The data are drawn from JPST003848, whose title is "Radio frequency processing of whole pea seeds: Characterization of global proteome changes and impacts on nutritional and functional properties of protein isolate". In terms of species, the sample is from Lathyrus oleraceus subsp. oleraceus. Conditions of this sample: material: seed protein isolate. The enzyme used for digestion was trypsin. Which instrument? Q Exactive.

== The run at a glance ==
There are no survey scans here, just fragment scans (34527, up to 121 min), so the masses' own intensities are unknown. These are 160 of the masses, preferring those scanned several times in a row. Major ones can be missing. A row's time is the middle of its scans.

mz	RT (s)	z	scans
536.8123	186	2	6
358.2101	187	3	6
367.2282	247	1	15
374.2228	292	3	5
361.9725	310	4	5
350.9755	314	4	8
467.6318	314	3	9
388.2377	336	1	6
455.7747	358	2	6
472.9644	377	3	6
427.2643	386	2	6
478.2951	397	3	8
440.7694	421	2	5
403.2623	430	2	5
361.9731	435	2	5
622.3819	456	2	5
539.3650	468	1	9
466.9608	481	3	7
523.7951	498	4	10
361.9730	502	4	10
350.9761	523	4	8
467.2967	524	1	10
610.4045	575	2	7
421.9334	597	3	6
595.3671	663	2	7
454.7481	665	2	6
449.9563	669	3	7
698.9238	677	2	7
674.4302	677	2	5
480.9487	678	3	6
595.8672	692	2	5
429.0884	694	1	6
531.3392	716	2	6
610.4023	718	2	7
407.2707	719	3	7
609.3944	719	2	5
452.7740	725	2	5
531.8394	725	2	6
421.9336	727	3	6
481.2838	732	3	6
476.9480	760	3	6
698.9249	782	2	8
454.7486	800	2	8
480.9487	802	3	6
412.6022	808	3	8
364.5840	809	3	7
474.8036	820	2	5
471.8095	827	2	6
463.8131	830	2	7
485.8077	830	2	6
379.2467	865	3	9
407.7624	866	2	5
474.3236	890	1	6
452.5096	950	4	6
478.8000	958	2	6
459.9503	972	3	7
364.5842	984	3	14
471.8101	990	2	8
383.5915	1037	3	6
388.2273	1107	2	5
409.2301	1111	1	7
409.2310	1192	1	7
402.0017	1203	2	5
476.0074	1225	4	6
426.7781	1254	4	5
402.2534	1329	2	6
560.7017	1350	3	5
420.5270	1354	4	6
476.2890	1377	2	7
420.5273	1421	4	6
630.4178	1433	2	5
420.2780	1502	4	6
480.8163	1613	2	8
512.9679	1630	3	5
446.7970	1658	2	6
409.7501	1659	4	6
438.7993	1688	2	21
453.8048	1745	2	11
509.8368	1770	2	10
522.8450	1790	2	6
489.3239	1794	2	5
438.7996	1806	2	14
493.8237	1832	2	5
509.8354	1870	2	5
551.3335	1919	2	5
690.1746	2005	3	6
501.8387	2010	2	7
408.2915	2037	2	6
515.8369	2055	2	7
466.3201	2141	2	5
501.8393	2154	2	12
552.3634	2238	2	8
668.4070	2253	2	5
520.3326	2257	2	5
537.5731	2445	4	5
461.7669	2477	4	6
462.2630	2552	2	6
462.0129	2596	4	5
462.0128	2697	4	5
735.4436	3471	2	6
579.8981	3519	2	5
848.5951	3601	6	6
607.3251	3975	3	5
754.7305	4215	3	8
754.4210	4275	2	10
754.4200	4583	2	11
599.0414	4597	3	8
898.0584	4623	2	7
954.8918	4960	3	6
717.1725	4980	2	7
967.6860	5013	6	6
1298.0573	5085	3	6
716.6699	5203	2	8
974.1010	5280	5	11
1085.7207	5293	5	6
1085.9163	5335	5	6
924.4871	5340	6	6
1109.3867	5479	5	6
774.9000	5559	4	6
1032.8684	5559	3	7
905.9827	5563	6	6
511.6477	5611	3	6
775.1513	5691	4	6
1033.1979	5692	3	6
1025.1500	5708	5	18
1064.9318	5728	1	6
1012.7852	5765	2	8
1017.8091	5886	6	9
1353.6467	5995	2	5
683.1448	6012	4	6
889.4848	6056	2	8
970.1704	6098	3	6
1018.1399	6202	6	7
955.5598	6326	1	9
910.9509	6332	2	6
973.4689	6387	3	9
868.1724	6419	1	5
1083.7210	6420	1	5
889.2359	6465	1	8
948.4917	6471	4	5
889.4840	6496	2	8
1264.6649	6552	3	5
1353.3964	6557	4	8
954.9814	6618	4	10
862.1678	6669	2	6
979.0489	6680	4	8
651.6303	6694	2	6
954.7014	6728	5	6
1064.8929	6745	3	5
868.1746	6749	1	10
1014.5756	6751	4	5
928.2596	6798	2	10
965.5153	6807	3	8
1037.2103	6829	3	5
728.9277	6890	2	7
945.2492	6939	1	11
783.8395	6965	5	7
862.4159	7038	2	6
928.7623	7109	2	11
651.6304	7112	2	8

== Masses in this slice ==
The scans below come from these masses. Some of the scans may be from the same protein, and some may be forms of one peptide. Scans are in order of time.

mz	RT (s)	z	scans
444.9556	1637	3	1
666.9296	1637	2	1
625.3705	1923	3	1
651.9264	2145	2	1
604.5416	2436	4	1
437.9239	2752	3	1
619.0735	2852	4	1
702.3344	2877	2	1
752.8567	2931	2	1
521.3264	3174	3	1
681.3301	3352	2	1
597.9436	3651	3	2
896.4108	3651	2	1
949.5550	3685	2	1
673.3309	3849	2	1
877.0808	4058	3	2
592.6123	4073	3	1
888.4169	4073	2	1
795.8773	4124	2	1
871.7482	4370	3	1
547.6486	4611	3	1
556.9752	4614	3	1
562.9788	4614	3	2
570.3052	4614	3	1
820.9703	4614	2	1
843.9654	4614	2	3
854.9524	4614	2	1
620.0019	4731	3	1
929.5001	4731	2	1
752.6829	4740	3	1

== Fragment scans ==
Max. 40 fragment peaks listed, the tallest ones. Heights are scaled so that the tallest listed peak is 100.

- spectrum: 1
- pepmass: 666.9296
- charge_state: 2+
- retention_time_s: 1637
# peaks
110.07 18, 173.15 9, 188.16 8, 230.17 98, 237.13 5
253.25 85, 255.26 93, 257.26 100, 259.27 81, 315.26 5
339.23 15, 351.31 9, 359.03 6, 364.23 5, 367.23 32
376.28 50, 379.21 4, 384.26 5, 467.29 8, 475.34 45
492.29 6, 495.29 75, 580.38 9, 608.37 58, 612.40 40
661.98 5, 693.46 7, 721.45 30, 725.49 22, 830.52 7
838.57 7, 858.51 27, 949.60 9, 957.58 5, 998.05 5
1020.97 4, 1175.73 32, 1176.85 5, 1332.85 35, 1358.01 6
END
Marked peaks: {"y1 +K(tmt)": 376.28, "y2 +V": 475.34, "y3 +H": 612.40, "y4 +I": 725.49, "y5 +I": 838.57, "b1 +(tmt)-H": 367.23, "b2 +Q": 495.29, "b3 +I": 608.37, "b4 +I": 721.45, "b5 +H": 858.51, "b6 +V": 957.58, "y6-NH3": 949.60, "a1": 339.23, "a2": 467.29, "a3": 580.38, "a4": 693.46, "a5": 830.52, "precursor": 1332.85, "internal HV": 237.13, "internal IIH": 364.23, "internal QIIH": 492.29, "H immonium": 110.07, "tag ion": 230.17}
Interpretation: (tmt)-HQIIHVK(tmt), probability 99%

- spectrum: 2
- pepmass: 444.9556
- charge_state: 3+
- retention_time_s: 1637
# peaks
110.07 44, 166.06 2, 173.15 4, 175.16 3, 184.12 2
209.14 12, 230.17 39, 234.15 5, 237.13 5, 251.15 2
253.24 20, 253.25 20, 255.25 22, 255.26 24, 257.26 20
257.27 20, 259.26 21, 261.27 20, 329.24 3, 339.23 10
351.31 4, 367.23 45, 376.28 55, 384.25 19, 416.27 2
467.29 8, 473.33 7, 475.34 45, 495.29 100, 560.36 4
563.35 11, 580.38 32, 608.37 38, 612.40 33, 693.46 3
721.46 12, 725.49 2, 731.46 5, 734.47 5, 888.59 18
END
Same neutral mass as scan 1, in a different charge state and at about the same time. Recurring here: scan 1's b1, b2, b3, b4, y1, y2, y3 and y4.
Marked peaks: {"y1 +K(tmt)": 376.28, "y2 +V": 475.34, "y3 +H": 612.40, "y4 +I": 725.49, "b1 +(tmt)-H": 367.23, "b1(2+)": 184.12, "b2 +Q": 495.29, "b3 +I": 608.37, "b4 +I": 721.46, "a1": 339.23, "a2": 467.29, "a3": 580.38, "a4": 693.46, "internal HV-CO": 209.14, "internal HV": 237.13, "internal IH": 251.15, "H immonium": 110.07, "tag ion": 230.17}
Interpretation: (tmt)-HQIIHVK(tmt), probability 99%

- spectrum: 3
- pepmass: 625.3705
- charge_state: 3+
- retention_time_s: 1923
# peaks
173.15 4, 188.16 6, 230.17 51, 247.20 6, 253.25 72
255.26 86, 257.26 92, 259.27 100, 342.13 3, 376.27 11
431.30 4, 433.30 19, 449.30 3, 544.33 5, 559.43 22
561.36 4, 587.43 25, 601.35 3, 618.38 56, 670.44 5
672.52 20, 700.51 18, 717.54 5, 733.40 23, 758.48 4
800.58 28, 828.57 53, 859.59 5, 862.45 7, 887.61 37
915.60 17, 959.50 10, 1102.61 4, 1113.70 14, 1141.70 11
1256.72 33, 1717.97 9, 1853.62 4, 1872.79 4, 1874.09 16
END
Marked peaks: {"y1 +K(tmt)": 376.27, "y2 +G": 433.30, "y3 +Q": 561.36, "y4 +G": 618.38, "y5 +D": 733.40, "y6 +E": 862.45, "y7 +P": 959.50, "b1 +(tmt)-K(tmt)": 587.43, "b2 +L": 700.51, "b3 +Q": 828.57, "b4 +S": 915.60, "b6 +PE": 1141.70, "b7 +D": 1256.72, "y3-NH3": 544.33, "y4-NH3": 601.35, "b4-H2O(2+)": 449.30, "a1": 559.43, "a2": 672.52, "a3": 800.58, "a4": 887.61, "a6": 1113.70, "precursor": 1874.09, "internal PED": 342.13, "tag ion": 230.17}
Interpretation: (tmt)-K(tmt)LQSPEDGQGK(tmt), probability 99%

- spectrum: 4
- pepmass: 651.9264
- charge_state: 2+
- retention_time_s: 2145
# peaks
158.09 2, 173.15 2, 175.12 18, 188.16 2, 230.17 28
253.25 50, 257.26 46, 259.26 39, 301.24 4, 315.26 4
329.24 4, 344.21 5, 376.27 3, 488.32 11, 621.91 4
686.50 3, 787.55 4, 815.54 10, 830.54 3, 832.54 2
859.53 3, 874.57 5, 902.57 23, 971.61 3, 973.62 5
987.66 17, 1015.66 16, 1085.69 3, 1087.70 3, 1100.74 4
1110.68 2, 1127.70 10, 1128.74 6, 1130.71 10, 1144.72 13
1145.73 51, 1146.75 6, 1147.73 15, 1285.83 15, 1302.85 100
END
Marked peaks: {"y1 +R": 175.12, "y4 +SII": 488.32, "b1 +(tmt)-V": 329.24, "b2 +K(tmt)": 686.50, "b3 +E": 815.54, "b4 +S": 902.57, "b5 +I": 1015.66, "b6 +I": 1128.74, "y1-NH3": 158.09, "a1": 301.24, "a3": 787.55, "a4": 874.57, "a5": 987.66, "precursor": 1302.85, "tag ion": 230.17}
Interpretation: (tmt)-VK(tmt)ESIIR, probability 90%

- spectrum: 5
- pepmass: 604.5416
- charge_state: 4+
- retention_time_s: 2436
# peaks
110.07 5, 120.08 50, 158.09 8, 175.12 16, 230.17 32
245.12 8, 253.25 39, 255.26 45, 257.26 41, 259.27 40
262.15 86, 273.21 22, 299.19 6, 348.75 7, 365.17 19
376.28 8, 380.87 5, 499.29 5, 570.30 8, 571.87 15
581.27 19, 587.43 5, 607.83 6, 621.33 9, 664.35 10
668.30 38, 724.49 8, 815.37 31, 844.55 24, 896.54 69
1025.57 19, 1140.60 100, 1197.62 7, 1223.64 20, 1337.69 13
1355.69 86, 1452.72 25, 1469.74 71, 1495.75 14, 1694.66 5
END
Marked peaks: {"y1 +R": 175.12, "y2 +S": 262.15, "y5 +GFD": 581.27, "y6 +S": 668.30, "y7 +F": 815.37, "b1 +(tmt)-K(tmt)": 587.43, "b2 +H": 724.49, "b4 +GD": 896.54, "b5 +E": 1025.57, "b6 +D": 1140.60, "b6(3+)": 380.87, "b7(2+) +T": 621.33, "b8 +N": 1355.69, "b9 +N": 1469.74, "y1-NH3": 158.09, "y2-NH3": 245.12, "b7-H2O": 1223.64, "b8-H2O": 1337.69, "b9-NH3": 1452.72, "H immonium": 110.07, "F immonium": 120.08, "tag ion": 230.17}
Interpretation: (tmt)-K(tmt)HGDEDTNNMFSGFDSR, probability 99%

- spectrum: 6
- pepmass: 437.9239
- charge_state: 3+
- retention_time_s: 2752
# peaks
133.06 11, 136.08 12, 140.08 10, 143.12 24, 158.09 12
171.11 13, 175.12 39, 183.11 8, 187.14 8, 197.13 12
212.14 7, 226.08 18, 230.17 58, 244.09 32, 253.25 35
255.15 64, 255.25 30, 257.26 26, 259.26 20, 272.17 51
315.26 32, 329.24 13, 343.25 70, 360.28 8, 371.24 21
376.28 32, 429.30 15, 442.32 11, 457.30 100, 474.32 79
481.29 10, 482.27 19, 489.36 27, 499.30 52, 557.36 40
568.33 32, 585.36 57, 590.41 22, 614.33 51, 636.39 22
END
Marked peaks: {"y1 +R": 175.12, "y2 +P": 272.17, "y3 +V": 371.24, "y4 +Q": 499.30, "y5 +D": 614.33, "b1 +(tmt)-L": 343.25, "b2 +N": 457.30, "b3 +Q": 585.36, "y1-NH3": 158.09, "y2-NH3": 255.15, "y4-H2O": 481.29, "y4-NH3": 482.27, "b3-NH3": 568.33, "a1": 315.26, "a2": 429.30, "a3": 557.36, "internal VP": 197.13, "internal DQ": 244.09, "tag ion": 230.17}
Interpretation: (tmt)-LNQLDQVPR, probability 99%

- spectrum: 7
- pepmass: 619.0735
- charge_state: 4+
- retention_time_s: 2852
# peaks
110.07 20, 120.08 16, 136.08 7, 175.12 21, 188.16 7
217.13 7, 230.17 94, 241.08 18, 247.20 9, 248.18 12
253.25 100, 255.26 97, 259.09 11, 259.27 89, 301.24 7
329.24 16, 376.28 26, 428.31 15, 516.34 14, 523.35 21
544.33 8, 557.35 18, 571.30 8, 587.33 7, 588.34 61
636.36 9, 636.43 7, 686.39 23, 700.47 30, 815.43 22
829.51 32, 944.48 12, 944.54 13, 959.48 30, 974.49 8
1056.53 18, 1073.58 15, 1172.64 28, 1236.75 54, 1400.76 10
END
Marked peaks: {"y1 +R": 175.12, "y5": 829.51, "y6 +D": 944.54, "y7 +E": 1073.58, "y8 +V": 1172.64, "y9(2+) +V": 636.36, "y10 +E": 1400.76, "b1 +(tmt)-V": 329.24, "b2 +V": 428.31, "b3 +E": 557.35, "b4 +E": 686.39, "b5 +E": 815.43, "b6 +E": 944.48, "a1": 301.24, "tag ion": 230.17}
Interpretation: (tmt)-VVEEEEEEVVEDE(me)PGK(tmt)R, probability 60% or (tmt)-VVEEEEEEVVEDEPGK(tmt)R(me), probability 15%
The peaks do not settle the modification site.

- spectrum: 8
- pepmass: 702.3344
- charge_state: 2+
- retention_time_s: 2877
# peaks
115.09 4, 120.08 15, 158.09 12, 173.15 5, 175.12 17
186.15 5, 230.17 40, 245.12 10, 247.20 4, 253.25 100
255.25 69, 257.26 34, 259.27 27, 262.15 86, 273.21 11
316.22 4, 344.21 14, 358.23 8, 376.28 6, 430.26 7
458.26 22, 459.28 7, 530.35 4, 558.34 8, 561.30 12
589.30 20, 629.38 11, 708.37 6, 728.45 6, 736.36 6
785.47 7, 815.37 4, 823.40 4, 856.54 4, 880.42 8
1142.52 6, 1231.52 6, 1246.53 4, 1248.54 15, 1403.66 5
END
Compared with scan 5, this peptide measures about 1011.48 Da lighter. Recurring here: scan 5's y1, y2 and y7. Moved by the same mass: that scan's b8 to 344.21 (b1 here), b9 to 458.26 (b2 here).
Marked peaks: {"y1 +R": 175.12, "y2 +S": 262.15, "y7": 815.37, "b1 +(tmt)-N": 344.21, "b2 +N": 458.26, "b3 +M": 589.30, "b4 +F": 736.36, "b5 +S": 823.40, "b6 +G": 880.42, "b8 +FD": 1142.52, "y1-NH3": 158.09, "y2-NH3": 245.12, "a1": 316.22, "a2": 430.26, "a3": 561.30, "a4": 708.37, "precursor": 1403.66, "F immonium": 120.08, "tag ion": 230.17}
Interpretation: (tmt)-NNMFSGFDSR, probability 99%

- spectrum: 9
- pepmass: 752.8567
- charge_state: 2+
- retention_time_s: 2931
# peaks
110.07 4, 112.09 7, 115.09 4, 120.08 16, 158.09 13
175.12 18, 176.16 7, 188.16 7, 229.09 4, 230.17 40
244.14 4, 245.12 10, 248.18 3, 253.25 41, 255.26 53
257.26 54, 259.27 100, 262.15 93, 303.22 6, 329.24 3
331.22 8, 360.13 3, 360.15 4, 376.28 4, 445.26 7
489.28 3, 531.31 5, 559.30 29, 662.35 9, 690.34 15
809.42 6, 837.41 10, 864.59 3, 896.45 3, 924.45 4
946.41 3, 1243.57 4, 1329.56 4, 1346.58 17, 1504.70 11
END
Against scan 8, this peptide measures about 101.04 Da heavier. The peaks in common include that scan's y1 and y2. Moved by the same mass: that scan's b1 to 445.26 (b2 here), b2 to 559.30 (b3 here), b3 to 690.34 (b4 here), b4 to 837.41 (b5 here), b5 to 924.45 (b6 here).
Marked peaks: {"y1 +R": 175.12, "y2 +S": 262.15, "y8": 946.41, "b1 +(tmt)-T": 331.22, "b2 +N": 445.26, "b3 +N": 559.30, "b4 +M": 690.34, "b5 +F": 837.41, "b6 +S": 924.45, "b9 +GFD": 1243.57, "y1-NH3": 158.09, "y2-H2O": 244.14, "y2-NH3": 245.12, "y3-NH3": 360.15, "a1": 303.22, "a3": 531.31, "a4": 662.35, "a5": 809.42, "a6": 896.45, "precursor": 1504.70, "internal NNM": 360.13, "R-NH3 immonium": 112.09, "F immonium": 120.08, "tag ion": 230.17}
Interpretation: (tmt)-TNNMFSGFDSR, probability 99%

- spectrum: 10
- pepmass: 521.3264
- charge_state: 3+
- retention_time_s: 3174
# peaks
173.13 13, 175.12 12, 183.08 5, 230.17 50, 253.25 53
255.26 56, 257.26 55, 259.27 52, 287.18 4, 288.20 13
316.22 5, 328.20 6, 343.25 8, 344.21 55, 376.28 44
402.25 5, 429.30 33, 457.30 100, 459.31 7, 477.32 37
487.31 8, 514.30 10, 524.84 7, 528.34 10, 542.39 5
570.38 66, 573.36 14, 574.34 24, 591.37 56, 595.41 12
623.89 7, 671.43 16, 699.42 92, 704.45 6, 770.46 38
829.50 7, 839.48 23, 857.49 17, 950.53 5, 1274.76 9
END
Marked peaks: {"y1 +R": 175.12, "y2 +I": 288.20, "y4 +PE": 514.30, "y8": 950.53, "b1 +(tmt)-L": 343.25, "b7(2+)": 524.84, "b9 +PE": 1274.76, "b3-NH3": 595.41, "tag ion": 230.17}
Interpretation: (tmt)-LIRPPLEPEIR, probability 85%

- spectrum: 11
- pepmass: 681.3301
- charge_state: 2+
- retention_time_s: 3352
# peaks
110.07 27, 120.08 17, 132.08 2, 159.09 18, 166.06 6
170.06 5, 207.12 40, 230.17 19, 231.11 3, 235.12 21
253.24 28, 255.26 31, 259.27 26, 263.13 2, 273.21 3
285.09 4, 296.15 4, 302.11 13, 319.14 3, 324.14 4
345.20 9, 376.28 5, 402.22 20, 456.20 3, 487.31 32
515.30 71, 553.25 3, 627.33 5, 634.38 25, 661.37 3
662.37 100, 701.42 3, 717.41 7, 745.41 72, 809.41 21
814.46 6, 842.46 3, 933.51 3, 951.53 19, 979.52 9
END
Marked peaks: {"y2 +WN": 319.14, "y3 +H": 456.20, "y4 +P": 553.25, "b1 +(tmt)-D": 345.20, "b2 +G": 402.22, "b3 +I": 515.30, "b4 +F": 662.37, "b5 +M(ox)": 809.41, "y2-NH3": 302.11, "b5-CH4SO": 745.41, "b6-CH4SO": 842.46, "b7-CH4SO": 979.52, "a3": 487.31, "a4": 634.38, "internal PH-CO": 207.12, "internal PH": 235.12, "internal HW-CO": 296.15, "internal HW": 324.14, "H immonium": 110.07, "F immonium": 120.08, "W immonium": 159.09, "tag ion": 230.17}
Interpretation: (tmt)-DGIFM(ox)PHWN, probability 99%

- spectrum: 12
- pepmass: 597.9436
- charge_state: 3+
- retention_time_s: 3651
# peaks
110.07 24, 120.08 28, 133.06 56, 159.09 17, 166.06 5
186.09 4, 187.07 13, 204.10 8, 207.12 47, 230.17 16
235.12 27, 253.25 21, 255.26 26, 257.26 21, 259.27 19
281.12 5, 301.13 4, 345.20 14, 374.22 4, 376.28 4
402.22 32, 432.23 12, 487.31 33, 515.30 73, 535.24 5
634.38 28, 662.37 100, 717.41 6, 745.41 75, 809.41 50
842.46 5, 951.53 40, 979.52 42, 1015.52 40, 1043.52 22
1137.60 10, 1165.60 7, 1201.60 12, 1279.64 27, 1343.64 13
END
Compared with scan 11, this peptide measures about 430.16 Da heavier. The peaks in common include scan 11's b1, b2, b3, b4 and b5.
Marked peaks: {"y1 +N": 133.06, "y2 +A": 204.10, "b1 +(tmt)-D": 345.20, "b2 +G": 402.22, "b3 +I": 515.30, "b4 +F": 662.37, "b5 +M(ox)": 809.41, "b7 +PH": 1043.52, "b9 +WN": 1343.64, "y2-H2O": 186.09, "y2-NH3": 187.07, "b5-CH4SO": 745.41, "b6-CH4SO": 842.46, "b7-CH4SO": 979.52, "b8-CH4SO": 1165.60, "b9-CH4SO": 1279.64, "a2": 374.22, "a3": 487.31, "a4": 634.38, "a7": 1015.52, "internal PH-CO": 207.12, "internal PH": 235.12, "internal WN": 301.13, "internal PHWN": 535.24, "H immonium": 110.07, "F immonium": 120.08, "W immonium": 159.09, "tag ion": 230.17}
Interpretation: (tmt)-DGIFM(ox)PHWNMNAN, probability 99%

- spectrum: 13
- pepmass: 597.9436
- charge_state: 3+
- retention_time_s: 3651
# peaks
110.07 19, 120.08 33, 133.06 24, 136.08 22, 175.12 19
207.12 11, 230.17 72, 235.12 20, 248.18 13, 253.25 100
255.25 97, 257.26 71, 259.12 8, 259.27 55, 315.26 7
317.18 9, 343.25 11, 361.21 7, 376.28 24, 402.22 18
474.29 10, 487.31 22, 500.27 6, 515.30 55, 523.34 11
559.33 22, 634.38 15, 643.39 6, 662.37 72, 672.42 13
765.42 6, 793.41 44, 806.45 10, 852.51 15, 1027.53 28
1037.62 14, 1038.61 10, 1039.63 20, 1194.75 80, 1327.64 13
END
Same precursor as scan 12 and at about the same time. A modification may sit on another residue here, which would move the fragments between the two sites. Recurring here: that scan's b2, b3, b4 and y1.
Marked peaks: {"y1 +N": 133.06, "b2 +(tmt)-DG": 402.22, "b3 +I": 515.30, "b4 +F": 662.37, "b5 +M": 793.41, "b7 +PH": 1027.53, "b9 +WN": 1327.64, "a3": 487.31, "a4": 634.38, "a5": 765.42, "H immonium": 110.07, "F immonium": 120.08, "tag ion": 230.17}
Interpretation: (tmt)-DGIFMPHWNM(ox)NAN, probability 95%

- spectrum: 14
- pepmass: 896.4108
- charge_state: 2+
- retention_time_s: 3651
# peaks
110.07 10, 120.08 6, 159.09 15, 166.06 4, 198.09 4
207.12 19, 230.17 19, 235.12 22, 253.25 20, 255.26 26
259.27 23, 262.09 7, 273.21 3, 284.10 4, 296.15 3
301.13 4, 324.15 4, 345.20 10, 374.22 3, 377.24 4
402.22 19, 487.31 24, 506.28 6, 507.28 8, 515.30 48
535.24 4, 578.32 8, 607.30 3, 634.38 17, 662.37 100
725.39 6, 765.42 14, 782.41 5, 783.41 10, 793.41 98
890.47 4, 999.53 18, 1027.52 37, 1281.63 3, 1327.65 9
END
Same neutral mass as scan 12, at another charge and at about the same time. A modification may sit on another residue here, which would move the fragments between the two sites. The peaks in common include scan 12's b1, b2, b3 and b4.
Marked peaks: {"b1 +(tmt)-D": 345.20, "b2 +G": 402.22, "b3 +I": 515.30, "b4 +F": 662.37, "b5 +M": 793.41, "b6 +P": 890.47, "b7 +H": 1027.52, "b8(2+) +W": 607.30, "b9 +N": 1327.65, "a2": 374.22, "a3": 487.31, "a4": 634.38, "a5": 765.42, "a7": 999.53, "internal PH-CO": 207.12, "internal PH": 235.12, "internal NM(ox)": 262.09, "internal HW-CO": 296.15, "internal WN": 301.13, "internal HW": 324.15, "internal PHWN": 535.24, "H immonium": 110.07, "F immonium": 120.08, "W immonium": 159.09, "tag ion": 230.17}
Interpretation: (tmt)-DGIFMPHWNM(ox)NAN, probability 99%

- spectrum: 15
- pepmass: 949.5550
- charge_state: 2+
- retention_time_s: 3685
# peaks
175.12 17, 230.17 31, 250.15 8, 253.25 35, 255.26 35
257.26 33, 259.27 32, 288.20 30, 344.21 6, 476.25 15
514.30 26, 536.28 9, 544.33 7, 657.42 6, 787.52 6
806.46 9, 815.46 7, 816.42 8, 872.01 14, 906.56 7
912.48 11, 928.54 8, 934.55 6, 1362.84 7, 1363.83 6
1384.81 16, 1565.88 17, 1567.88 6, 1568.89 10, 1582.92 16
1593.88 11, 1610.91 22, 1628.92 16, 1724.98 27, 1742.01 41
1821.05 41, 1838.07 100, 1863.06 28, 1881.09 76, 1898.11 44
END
Against scan 10, this peptide measures about 336.14 Da heavier. The peaks in common include that scan's y1, y2 and y4. Shifted by that mass: that scan's b9 to 1610.91 (b13 here).
Marked peaks: {"y1 +R": 175.12, "y2 +I": 288.20, "y4 +PE": 514.30, "y14(2+)": 806.46, "b2 +(tmt)-GG": 344.21, "b4 +LS": 544.33, "b5 +L": 657.42, "b11": 1384.81, "b13 +PE": 1610.91, "b13-NH3": 1593.88, "a13": 1582.92, "precursor": 1898.11, "tag ion": 230.17}
Interpretation: (tmt)-GGLSLIRPPLEPEIR plus a sodium ion in place of a proton (+21.982 Da), site not determined, probability 90%

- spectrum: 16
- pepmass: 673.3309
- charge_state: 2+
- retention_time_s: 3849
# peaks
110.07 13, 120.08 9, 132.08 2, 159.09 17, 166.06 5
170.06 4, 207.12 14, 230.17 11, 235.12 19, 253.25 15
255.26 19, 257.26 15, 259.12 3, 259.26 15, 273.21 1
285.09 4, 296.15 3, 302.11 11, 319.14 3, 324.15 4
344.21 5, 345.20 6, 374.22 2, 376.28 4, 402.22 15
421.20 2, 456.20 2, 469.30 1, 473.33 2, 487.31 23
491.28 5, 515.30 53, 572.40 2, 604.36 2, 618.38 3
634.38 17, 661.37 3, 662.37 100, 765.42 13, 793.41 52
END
Against scan 11, the neutral mass is about 16.00 Da lighter. Shared peaks include scan 11's b1, b2, b3, b4, y2 and y3. Shifted by that mass: that scan's b5 to 793.41.
Marked peaks: {"y2 +WN": 319.14, "y3 +H": 456.20, "b1 +(tmt)-D": 345.20, "b2 +G": 402.22, "b3 +I": 515.30, "b4 +F": 662.37, "b5 +M": 793.41, "y2-NH3": 302.11, "a2": 374.22, "a3": 487.31, "a4": 634.38, "a5": 765.42, "internal PH-CO": 207.12, "internal PH": 235.12, "internal HW-CO": 296.15, "internal HW": 324.15, "internal PHW": 421.20, "H immonium": 110.07, "F immonium": 120.08, "W immonium": 159.09, "tag ion": 230.17}
Interpretation: (tmt)-DGIFMPHWN, probability 99%

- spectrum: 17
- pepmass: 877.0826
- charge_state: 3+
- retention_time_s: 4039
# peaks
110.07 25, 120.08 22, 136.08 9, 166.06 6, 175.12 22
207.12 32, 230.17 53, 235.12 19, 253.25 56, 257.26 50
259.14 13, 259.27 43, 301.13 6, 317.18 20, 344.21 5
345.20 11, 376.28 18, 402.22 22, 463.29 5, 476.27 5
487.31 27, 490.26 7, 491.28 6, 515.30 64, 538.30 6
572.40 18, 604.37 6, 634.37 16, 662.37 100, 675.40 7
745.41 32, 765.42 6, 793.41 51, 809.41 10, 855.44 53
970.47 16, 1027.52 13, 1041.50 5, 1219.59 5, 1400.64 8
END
Marked peaks: {"y1 +R": 175.12, "y4 +YVT": 538.30, "y7 +SVM": 855.44, "y8 +N(deam)": 970.47, "y9 +A": 1041.50, "y12 +NMN": 1400.64, "b1 +(tmt)-D": 345.20, "b2 +G": 402.22, "b3 +I": 515.30, "b4 +F": 662.37, "b5 +M": 793.41, "b7 +PH": 1027.52, "y2-NH3": 259.14, "a3": 487.31, "a4": 634.37, "a5": 765.42, "internal PH-CO": 207.12, "internal PH": 235.12, "H immonium": 110.07, "F immonium": 120.08, "Y immonium": 136.08, "tag ion": 230.17}
Interpretation: (tmt)-DGIFMPHW(ox)NMNAN(deam)SVMYVTR, probability 50% or (tmt)-DGIFMPHWNM(ox)NAN(deam)SVMYVTR, probability 45%
The peaks do not settle the modification site.

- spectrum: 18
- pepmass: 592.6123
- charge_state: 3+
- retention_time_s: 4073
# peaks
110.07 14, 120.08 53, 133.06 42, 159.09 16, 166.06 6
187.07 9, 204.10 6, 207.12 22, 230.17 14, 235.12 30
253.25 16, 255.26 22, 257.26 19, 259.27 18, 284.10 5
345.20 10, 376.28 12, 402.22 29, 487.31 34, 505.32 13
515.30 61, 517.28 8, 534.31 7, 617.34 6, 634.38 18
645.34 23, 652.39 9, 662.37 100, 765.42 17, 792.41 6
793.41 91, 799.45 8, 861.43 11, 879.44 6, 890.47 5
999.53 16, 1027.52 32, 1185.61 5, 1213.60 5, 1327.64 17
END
Relative to scan 14, this peptide measures about 15.99 Da lighter. The peaks in common include that scan's b1, b2, b3, b4, b5, b6, b7 and b9.
Marked peaks: {"y1 +N": 133.06, "y2 +A": 204.10, "b1 +(tmt)-D": 345.20, "b2 +G": 402.22, "b3 +I": 515.30, "b4 +F": 662.37, "b5 +M": 793.41, "b6 +P": 890.47, "b7 +H": 1027.52, "b8 +W": 1213.60, "b9 +N": 1327.64, "y2-NH3": 187.07, "a3": 487.31, "a4": 634.38, "a5": 765.42, "a7": 999.53, "a8": 1185.61, "internal PH-CO": 207.12, "internal PH": 235.12, "H immonium": 110.07, "F immonium": 120.08, "W immonium": 159.09, "tag ion": 230.17}
Interpretation: (tmt)-DGIFMPHWNMNAN, probability 99%

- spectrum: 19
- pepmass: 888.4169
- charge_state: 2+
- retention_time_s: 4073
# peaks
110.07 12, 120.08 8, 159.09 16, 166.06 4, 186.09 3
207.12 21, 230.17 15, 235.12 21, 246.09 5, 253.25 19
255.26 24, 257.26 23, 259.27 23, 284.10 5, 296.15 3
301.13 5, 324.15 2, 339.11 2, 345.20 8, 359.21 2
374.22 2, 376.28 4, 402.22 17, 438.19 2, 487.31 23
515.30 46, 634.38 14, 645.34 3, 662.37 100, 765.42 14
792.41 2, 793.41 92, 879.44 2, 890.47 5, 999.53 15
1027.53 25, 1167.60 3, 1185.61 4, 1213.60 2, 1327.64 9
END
Same neutral mass as scan 18, in a different charge state and at about the same time. The peaks in common include that scan's b2, b3, b4, b5, b6, b7, b8 and b9.
Marked peaks: {"b1 +(tmt)-D": 345.20, "b2 +G": 402.22, "b3 +I": 515.30, "b4 +F": 662.37, "b5 +M": 793.41, "b6 +P": 890.47, "b7 +H": 1027.53, "b8 +W": 1213.60, "b9 +N": 1327.64, "y2-H2O": 186.09, "a2": 374.22, "a3": 487.31, "a4": 634.38, "a5": 765.42, "a7": 999.53, "a8": 1185.61, "internal PH-CO": 207.12, "internal PH": 235.12, "internal NM": 246.09, "internal HW-CO": 296.15, "internal WN": 301.13, "internal HW": 324.15, "internal HWN": 438.19, "H immonium": 110.07, "F immonium": 120.08, "W immonium": 159.09, "tag ion": 230.17}
Interpretation: (tmt)-DGIFMPHWNMNAN, probability 99%

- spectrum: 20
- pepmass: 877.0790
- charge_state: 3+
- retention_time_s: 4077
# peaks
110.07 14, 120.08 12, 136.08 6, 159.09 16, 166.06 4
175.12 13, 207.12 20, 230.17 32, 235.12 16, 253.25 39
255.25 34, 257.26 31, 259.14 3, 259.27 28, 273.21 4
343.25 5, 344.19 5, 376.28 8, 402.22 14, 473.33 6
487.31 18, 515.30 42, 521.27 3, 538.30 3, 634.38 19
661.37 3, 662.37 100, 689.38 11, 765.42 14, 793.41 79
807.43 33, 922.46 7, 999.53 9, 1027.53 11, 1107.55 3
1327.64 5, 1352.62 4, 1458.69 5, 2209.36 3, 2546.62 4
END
Marked peaks: {"y1 +R": 175.12, "y4 +YVT": 538.30, "b2 +(tmt)-DG": 402.22, "b3 +I": 515.30, "b4 +F": 662.37, "b5 +M": 793.41, "b7 +PH": 1027.53, "b9 +WN": 1327.64, "b10 +M": 1458.69, "y2-NH3": 259.14, "y4-NH3": 521.27, "y7-CH4SO": 807.43, "y8-CH4SO": 922.46, "y10-CH4SO": 1107.55, "y12-CH4SO": 1352.62, "a3": 487.31, "a4": 634.38, "a5": 765.42, "a7": 999.53, "internal PH-CO": 207.12, "internal PH": 235.12, "H immonium": 110.07, "F immonium": 120.08, "Y immonium": 136.08, "W immonium": 159.09, "tag ion": 230.17}
Interpretation: (tmt)-DGIFMPHWNMNAN(deam)SVM(ox)YVTR, probability 45% or (tmt)-DGIFMPHWNMN(deam)ANSVM(ox)YVTR, probability 30% or (tmt)-DGIFMPHWNMNANSVM(ox)YVTR selected as M+1, probability 15%
Either deamidation, or the instrument picked a heavier isotope.

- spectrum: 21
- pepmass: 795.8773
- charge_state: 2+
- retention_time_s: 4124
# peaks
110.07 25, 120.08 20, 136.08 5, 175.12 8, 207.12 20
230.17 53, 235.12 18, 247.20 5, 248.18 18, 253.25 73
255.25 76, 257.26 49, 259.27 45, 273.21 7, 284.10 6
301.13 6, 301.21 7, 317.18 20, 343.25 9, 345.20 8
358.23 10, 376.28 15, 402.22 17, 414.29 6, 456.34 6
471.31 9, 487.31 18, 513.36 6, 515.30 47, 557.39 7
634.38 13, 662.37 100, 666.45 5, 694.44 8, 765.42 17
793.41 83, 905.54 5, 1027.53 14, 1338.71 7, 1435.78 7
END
Compared with scan 18, this peptide measures about 185.08 Da lighter. The peaks in common include that scan's b1, b2, b3, b4, b5 and b7.
Marked peaks: {"b1 +(tmt)-D": 345.20, "b2 +G": 402.22, "b3 +I": 515.30, "b4 +F": 662.37, "b5 +M": 793.41, "b7 +PH": 1027.53, "a3": 487.31, "a4": 634.38, "a5": 765.42, "H immonium": 110.07, "F immonium": 120.08, "tag ion": 230.17}
Interpretation: (tmt)-DGIFMPHWNMN, probability 98%

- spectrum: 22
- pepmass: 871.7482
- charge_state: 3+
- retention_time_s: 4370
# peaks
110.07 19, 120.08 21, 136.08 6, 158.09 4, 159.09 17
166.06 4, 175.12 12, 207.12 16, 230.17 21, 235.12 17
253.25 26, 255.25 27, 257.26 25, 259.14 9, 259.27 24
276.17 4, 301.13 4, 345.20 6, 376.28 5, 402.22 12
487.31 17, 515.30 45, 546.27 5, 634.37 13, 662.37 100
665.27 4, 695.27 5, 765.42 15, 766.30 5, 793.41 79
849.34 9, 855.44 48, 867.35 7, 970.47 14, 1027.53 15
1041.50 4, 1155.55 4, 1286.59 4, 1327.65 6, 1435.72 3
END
Compared with scan 19, the neutral mass is about 837.40 Da heavier. The peaks in common include that scan's b1, b2, b3, b4, b5, b7 and b9.
Marked peaks: {"y1 +R": 175.12, "y2 +T": 276.17, "y7": 855.44, "y8 +N(deam)": 970.47, "y9 +A": 1041.50, "y10 +N": 1155.55, "y11 +M": 1286.59, "b1 +(tmt)-D": 345.20, "b2 +G": 402.22, "b3 +I": 515.30, "b4 +F": 662.37, "b5 +M": 793.41, "b7 +PH": 1027.53, "b9 +WN": 1327.65, "y1-NH3": 158.09, "y2-NH3": 259.14, "a3": 487.31, "a4": 634.37, "a5": 765.42, "internal PH-CO": 207.12, "internal PH": 235.12, "internal WN": 301.13, "H immonium": 110.07, "F immonium": 120.08, "Y immonium": 136.08, "W immonium": 159.09, "tag ion": 230.17}
Interpretation: (tmt)-DGIFMPHWNMNAN(deam)SVMYVTR, probability 99%

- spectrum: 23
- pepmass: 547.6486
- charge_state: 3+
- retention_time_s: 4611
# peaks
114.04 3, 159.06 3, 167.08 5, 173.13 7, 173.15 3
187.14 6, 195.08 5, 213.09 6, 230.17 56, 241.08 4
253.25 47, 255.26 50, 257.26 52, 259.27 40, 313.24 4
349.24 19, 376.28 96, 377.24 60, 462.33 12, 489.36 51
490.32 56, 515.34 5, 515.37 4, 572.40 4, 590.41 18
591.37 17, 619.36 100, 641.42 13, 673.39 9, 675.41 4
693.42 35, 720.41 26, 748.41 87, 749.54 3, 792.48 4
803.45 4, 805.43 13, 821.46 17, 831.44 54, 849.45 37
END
Marked peaks: {"y1 +K[+229.1629]": 376.28, "y2 +L": 489.36, "y3 +T": 590.41, "y4 +C": 693.42, "y5 +V": 792.48, "b1 +[+229.1629]-F": 377.24, "b2 +L": 490.32, "b3 +E": 619.36, "b4 +E": 748.41, "b5 +T": 849.45, "y3-H2O": 572.40, "y4-H2O": 675.41, "b5-H2O": 831.44, "a1": 349.24, "a2": 462.33, "a3": 591.37, "a4": 720.41, "a5": 821.46, "tag ion": 230.17}
Interpretation: [+229.1629]-FLEETVCTLK[+229.1629], probability 90%

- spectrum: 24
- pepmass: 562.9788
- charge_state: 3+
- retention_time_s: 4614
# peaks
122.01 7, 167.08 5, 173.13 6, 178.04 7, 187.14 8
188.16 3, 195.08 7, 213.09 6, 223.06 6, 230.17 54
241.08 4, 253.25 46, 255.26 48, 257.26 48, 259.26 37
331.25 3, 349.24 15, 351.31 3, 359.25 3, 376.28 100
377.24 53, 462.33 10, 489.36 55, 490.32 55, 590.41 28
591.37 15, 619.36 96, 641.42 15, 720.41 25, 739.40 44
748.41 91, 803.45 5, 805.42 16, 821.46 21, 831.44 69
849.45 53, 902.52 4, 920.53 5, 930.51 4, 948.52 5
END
Compared with scan 23, this peptide measures about 45.99 Da heavier. Recurring here: scan 23's b1, b2, b3, b4, b5, y1, y2 and y3. Shifted by that mass: that scan's y4 to 739.40.
Marked peaks: {"y1 +K[+229.1629]": 376.28, "y2 +L": 489.36, "y3 +T": 590.41, "y4 +C[+45.9877]": 739.40, "b1 +[+229.1629]-F": 377.24, "b2 +L": 490.32, "b3 +E": 619.36, "b4 +E": 748.41, "b5 +T": 849.45, "b6 +V": 948.52, "y1-NH3": 359.25, "b5-H2O": 831.44, "b6-H2O": 930.51, "a1": 349.24, "a2": 462.33, "a3": 591.37, "a4": 720.41, "a5": 821.46, "a6": 920.53, "tag ion": 230.17}
Interpretation: [+229.1629]-FLEETVC[+45.9877]TLK[+229.1629], probability 90%

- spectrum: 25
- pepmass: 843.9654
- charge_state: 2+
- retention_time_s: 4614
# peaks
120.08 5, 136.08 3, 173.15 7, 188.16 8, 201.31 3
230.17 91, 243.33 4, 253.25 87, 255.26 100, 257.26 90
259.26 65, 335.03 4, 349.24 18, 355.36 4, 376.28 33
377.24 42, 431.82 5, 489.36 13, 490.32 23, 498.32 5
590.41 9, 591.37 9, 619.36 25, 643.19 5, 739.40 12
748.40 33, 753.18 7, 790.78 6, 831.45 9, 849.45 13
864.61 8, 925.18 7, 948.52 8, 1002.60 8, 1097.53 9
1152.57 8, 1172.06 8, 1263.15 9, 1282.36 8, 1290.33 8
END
The same neutral mass as scan 24, in a different charge state and at about the same time. Recurring here: scan 24's b3, b4, b5, b6, y1, y2, y3 and y4.
Marked peaks: {"y1 +K[+229.1629]": 376.28, "y2 +L": 489.36, "y3 +T": 590.41, "y4 +C[+45.9877]": 739.40, "b1 +[+229.1629]-F": 377.24, "b2 +L": 490.32, "b3 +E": 619.36, "b4 +E": 748.40, "b5 +T": 849.45, "b6 +V": 948.52, "b7 +C[+45.9877]": 1097.53, "b5-H2O": 831.45, "a1": 349.24, "a3": 591.37, "F immonium": 120.08, "tag ion": 230.17}
Interpretation: [+229.1629]-FLEETVC[+45.9877]TLK[+229.1629], probability 90%

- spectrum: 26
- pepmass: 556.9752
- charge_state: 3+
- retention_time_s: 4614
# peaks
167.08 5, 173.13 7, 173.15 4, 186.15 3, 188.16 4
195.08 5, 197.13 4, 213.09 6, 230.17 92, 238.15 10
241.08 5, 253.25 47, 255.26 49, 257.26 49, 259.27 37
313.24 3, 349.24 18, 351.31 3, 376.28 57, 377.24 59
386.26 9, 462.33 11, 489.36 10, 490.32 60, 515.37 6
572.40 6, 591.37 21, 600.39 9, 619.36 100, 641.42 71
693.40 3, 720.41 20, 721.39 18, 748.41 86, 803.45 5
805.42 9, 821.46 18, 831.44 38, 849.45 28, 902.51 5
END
Marked peaks: {"y1 +K[+229.1629]": 376.28, "y2 +L": 489.36, "y3 +T[-18.0106]": 572.40, "y4 +C[+45.9877]": 721.39, "b1 +[+229.1629]-F": 377.24, "b2 +L": 490.32, "b3 +E": 619.36, "b4 +E": 748.41, "b5 +T": 849.45, "b5-H2O": 831.44, "a1": 349.24, "a2": 462.33, "a3": 591.37, "a4": 720.41, "a5": 821.46, "internal T[-18.0106]L": 197.13, "tag ion": 230.17}
Interpretation: [+229.1629]-FLEETVC[+45.9877]T[-18.0106]LK[+229.1629], probability 40%

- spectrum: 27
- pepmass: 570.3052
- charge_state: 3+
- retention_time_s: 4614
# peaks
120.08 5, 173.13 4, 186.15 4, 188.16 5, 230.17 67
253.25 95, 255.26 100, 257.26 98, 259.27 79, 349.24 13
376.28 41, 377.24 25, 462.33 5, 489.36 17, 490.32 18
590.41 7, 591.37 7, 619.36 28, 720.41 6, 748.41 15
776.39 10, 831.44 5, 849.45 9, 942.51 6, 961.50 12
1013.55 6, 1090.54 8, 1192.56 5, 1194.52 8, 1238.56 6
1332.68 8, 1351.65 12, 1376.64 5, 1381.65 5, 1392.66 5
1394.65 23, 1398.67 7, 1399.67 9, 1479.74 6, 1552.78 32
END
Marked peaks: nothing assigned
Interpretation: unknown

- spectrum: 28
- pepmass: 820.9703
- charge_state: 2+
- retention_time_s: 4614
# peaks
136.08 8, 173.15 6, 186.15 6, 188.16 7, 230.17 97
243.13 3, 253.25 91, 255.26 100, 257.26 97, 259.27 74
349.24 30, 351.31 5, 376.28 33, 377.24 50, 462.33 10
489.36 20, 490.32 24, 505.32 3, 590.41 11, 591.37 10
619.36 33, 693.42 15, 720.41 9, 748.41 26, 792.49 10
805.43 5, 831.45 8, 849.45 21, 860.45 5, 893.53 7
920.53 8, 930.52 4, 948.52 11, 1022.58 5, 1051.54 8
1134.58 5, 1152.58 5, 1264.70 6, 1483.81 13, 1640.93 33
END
Same neutral mass as scan 23, in a different charge state and at about the same time. Shared peaks include scan 23's b3, b4, b5, y1, y2, y3, y4 and y5.
Marked peaks: {"y1 +K[+229.1629]": 376.28, "y2 +L": 489.36, "y3 +T": 590.41, "y4 +C": 693.42, "y5 +V": 792.49, "y6 +T": 893.53, "y7 +E": 1022.58, "y9 +LE": 1264.70, "b1 +[+229.1629]-F": 377.24, "b2 +L": 490.32, "b3 +E": 619.36, "b4 +E": 748.41, "b5 +T": 849.45, "b6 +V": 948.52, "b7 +C": 1051.54, "b8 +T": 1152.58, "b5-H2O": 831.45, "b6-H2O": 930.52, "b8-H2O": 1134.58, "a1": 349.24, "a2": 462.33, "a3": 591.37, "a4": 720.41, "a6": 920.53, "precursor": 1640.93, "tag ion": 230.17}
Interpretation: [+229.1629]-FLEETVCTLK[+229.1629], probability 90%

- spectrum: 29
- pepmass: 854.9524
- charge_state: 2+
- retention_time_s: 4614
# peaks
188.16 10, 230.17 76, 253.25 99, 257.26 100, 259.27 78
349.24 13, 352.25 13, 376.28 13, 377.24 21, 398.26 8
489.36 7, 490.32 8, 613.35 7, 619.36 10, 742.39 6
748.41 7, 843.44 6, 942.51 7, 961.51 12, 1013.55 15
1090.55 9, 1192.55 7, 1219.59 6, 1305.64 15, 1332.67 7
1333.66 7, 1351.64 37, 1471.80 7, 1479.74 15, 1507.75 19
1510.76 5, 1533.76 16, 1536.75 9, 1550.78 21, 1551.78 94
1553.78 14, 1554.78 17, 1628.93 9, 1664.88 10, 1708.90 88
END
Marked peaks: nothing assigned
Interpretation: unknown

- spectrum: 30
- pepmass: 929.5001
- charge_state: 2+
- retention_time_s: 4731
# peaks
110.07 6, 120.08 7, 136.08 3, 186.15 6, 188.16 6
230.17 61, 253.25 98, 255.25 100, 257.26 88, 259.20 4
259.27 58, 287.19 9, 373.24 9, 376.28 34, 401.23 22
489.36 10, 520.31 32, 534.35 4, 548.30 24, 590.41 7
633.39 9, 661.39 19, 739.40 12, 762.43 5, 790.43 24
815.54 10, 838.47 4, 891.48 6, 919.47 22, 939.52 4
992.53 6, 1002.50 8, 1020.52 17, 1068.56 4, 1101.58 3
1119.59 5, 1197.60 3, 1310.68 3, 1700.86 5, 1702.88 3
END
Against scan 25, the neutral mass is about 171.07 Da heavier. Shared peaks include scan 25's y1, y2, y3 and y4. Moved by the same mass: that scan's b1 to 548.30 (b3 here), b2 to 661.39 (b4 here), b3 to 790.43 (b5 here), b4 to 919.47 (b6 here), b5 to 1020.52 (b7 here).
Marked peaks: {"y1 +K[+229.1629]": 376.28, "y2 +L": 489.36, "y3 +T": 590.41, "y4 +C[+45.9877]": 739.40, "y5 +V": 838.47, "y6 +T": 939.52, "y7 +E": 1068.56, "y8 +E": 1197.60, "y9 +L": 1310.68, "b1 +[+229.1629]-G": 287.19, "b2 +N": 401.23, "b3 +F": 548.30, "b4 +L": 661.39, "b5 +E": 790.43, "b6 +E": 919.47, "b7 +T": 1020.52, "b8 +V": 1119.59, "b7-H2O": 1002.50, "b8-H2O": 1101.58, "a1": 259.20, "a2": 373.24, "a3": 520.31, "a4": 633.39, "a5": 762.43, "a6": 891.48, "a7": 992.53, "F immonium": 120.08, "tag ion": 230.17}
Interpretation: [+229.1629]-GNFLEETVC[+45.9877]TLK[+229.1629], probability 90%

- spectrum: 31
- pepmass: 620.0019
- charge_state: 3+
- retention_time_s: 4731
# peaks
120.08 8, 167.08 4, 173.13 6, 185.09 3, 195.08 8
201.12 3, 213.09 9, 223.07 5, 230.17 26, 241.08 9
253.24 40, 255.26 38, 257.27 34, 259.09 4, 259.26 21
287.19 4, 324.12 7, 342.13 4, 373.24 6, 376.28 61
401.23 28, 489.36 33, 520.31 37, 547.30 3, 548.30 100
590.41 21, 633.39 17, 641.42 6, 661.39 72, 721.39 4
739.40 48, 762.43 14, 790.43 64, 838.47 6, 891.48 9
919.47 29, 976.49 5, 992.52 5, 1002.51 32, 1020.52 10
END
Same neutral mass as scan 30, in a different charge state and at about the same time. Recurring here: that scan's b5, b6, b7, y1, y2, y3, y4 and y5.
Marked peaks: {"y1 +K[+229.1629]": 376.28, "y2 +L": 489.36, "y3 +T": 590.41, "y4 +C[+45.9877]": 739.40, "y5 +V": 838.47, "b1 +[+229.1629]-G": 287.19, "b2 +N": 401.23, "b3 +F": 548.30, "b4 +L": 661.39, "b5 +E": 790.43, "b6 +E": 919.47, "b7 +T": 1020.52, "y4-H2O": 721.39, "b7-H2O": 1002.51, "a2": 373.24, "a3": 520.31, "a4": 633.39, "a5": 762.43, "a6": 891.48, "a7": 992.52, "internal TV-CO": 173.13, "internal TV": 201.12, "internal EE-H2O": 241.08, "internal EE": 259.09, "F immonium": 120.08, "tag ion": 230.17}
Interpretation: [+229.1629]-GNFLEETVC[+45.9877]TLK[+229.1629], probability 90%

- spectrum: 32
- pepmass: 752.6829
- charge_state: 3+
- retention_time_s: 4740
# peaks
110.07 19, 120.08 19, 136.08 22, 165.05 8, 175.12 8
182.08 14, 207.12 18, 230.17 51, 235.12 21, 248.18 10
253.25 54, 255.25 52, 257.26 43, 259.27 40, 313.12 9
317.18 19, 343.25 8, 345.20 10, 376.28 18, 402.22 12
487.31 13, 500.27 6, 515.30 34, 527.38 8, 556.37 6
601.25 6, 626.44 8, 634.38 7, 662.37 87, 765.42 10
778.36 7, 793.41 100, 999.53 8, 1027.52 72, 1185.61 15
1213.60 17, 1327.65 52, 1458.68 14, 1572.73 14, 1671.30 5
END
Against scan 19, the neutral mass is about 480.21 Da heavier. The peaks in common include scan 19's b1, b2, b3, b4, b5, b7, b8 and b9.
Marked peaks: {"y1 +Y": 182.08, "y2 +M": 313.12, "b1 +(tmt)-D": 345.20, "b2 +G": 402.22, "b3 +I": 515.30, "b4 +F": 662.37, "b5 +M": 793.41, "b7 +PH": 1027.52, "b8 +W": 1213.60, "b9 +N": 1327.65, "b10 +M": 1458.68, "b11 +N": 1572.73, "b11-NH3(2+)": 778.36, "a3": 487.31, "a4": 634.38, "a5": 765.42, "a7": 999.53, "a8": 1185.61, "internal PH-CO": 207.12, "internal PH": 235.12, "H immonium": 110.07, "F immonium": 120.08, "Y immonium": 136.08, "tag ion": 230.17}
Interpretation: (tmt)-DGIFMPHWNMNANSVMY, probability 99%

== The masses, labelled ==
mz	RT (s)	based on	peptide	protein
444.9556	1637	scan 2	(tmt)-HQIIHVK(tmt)	Cupin type-1 domain-containing protein (A0A9D4XTC5)
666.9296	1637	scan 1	(tmt)-HQIIHVK(tmt)	Cupin type-1 domain-containing protein (A0A9D4XTC5)
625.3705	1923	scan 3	(tmt)-K(tmt)LQSPEDGQGK(tmt)	Cupin type-1 domain-containing protein (A0A9D4XTC5)
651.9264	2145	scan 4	(tmt)-VK(tmt)ESIIR	Cupin type-1 domain-containing protein (A0A9D4XTC5)
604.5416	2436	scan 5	(tmt)-K(tmt)HGDEDTNNMFSGFDSR	Cupin type-1 domain-containing protein (A0A9D4XTC5)
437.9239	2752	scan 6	(tmt)-LNQLDQVPR	Cupin type-1 domain-containing protein (A0A9D4XTC5)
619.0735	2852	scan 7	(tmt)-VVEEEEEEVVEDE(me)PGK(tmt)R (uncertain)	Cupin type-1 domain-containing protein (A0A9D4XTC5), if the peptide is right
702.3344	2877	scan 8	(tmt)-NNMFSGFDSR	Cupin type-1 domain-containing protein (A0A9D4XTC5)
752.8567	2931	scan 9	(tmt)-TNNMFSGFDSR	Cupin type-1 domain-containing protein (A0A9D4XTC5)
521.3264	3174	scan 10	(tmt)-LIRPPLEPEIR	Cupin type-1 domain-containing protein (A0A9D4XTC5)
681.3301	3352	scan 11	(tmt)-DGIFM(ox)PHWN	Cupin type-1 domain-containing protein (A0A9D4XTC5)
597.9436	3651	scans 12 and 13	(tmt)-DGIFM(ox)PHWNMNAN	Cupin type-1 domain-containing protein (A0A9D4XTC5)
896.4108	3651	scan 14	(tmt)-DGIFMPHWNM(ox)NAN	Cupin type-1 domain-containing protein (A0A9D4XTC5)
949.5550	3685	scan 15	(tmt)-GGLSLIRPPLEPEIR with a sodium ion in place of a proton (+21.982 Da); the site is not settled	Cupin type-1 domain-containing protein (A0A9D4XTC5)
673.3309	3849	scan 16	(tmt)-DGIFMPHWN	Cupin type-1 domain-containing protein (A0A9D4XTC5)
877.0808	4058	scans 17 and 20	(tmt)-DGIFMPHW(ox)NMNAN(deam)SVMYVTR (site uncertain)	Cupin type-1 domain-containing protein (A0A9D4XTC5)
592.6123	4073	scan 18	(tmt)-DGIFMPHWNMNAN	Cupin type-1 domain-containing protein (A0A9D4XTC5)
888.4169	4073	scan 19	(tmt)-DGIFMPHWNMNAN	Cupin type-1 domain-containing protein (A0A9D4XTC5)
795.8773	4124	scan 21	(tmt)-DGIFMPHWNMN	Cupin type-1 domain-containing protein (A0A9D4XTC5)
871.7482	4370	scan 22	(tmt)-DGIFMPHWNMNAN(deam)SVMYVTR	Cupin type-1 domain-containing protein (A0A9D4XTC5)
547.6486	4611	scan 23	[+229.1629]-FLEETVCTLK[+229.1629]	Cupin type-1 domain-containing protein (A0A9D4XTC5)
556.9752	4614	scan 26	[+229.1629]-FLEETVC[+45.9877]T[-18.0106]LK[+229.1629] (only a guess)	Cupin type-1 domain-containing protein (A0A9D4XTC5), if the peptide is right
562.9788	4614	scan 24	[+229.1629]-FLEETVC[+45.9877]TLK[+229.1629]	Cupin type-1 domain-containing protein (A0A9D4XTC5)
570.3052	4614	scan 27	unknown	-
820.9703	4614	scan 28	[+229.1629]-FLEETVCTLK[+229.1629]	Cupin type-1 domain-containing protein (A0A9D4XTC5)
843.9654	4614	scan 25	[+229.1629]-FLEETVC[+45.9877]TLK[+229.1629]	Cupin type-1 domain-containing protein (A0A9D4XTC5)
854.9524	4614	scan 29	unknown	-
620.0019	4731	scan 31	[+229.1629]-GNFLEETVC[+45.9877]TLK[+229.1629]	Cupin type-1 domain-containing protein (A0A9D4XTC5)
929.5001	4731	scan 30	[+229.1629]-GNFLEETVC[+45.9877]TLK[+229.1629]	Cupin type-1 domain-containing protein (A0A9D4XTC5)
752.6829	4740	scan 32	(tmt)-DGIFMPHWNMNANSVMY	Cupin type-1 domain-containing protein (A0A9D4XTC5)

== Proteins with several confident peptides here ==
- Scans 1, 2, 3, 4, 5, 6, 8, 9, 10, 11, 12, 13, 14, 15, 16, 17, 18, 19, 20, 21, 22, 23, 24, 25, 28, 30, 31 and 32: 16 peptides of Cupin type-1 domain-containing protein (KIW84_032049, A0A9D4XTC5). These scans cover residues 177-185, 205-221, 229-268, 377-388 and 435-454 of its 566 residues. Scans 7 and 26 may belong here too.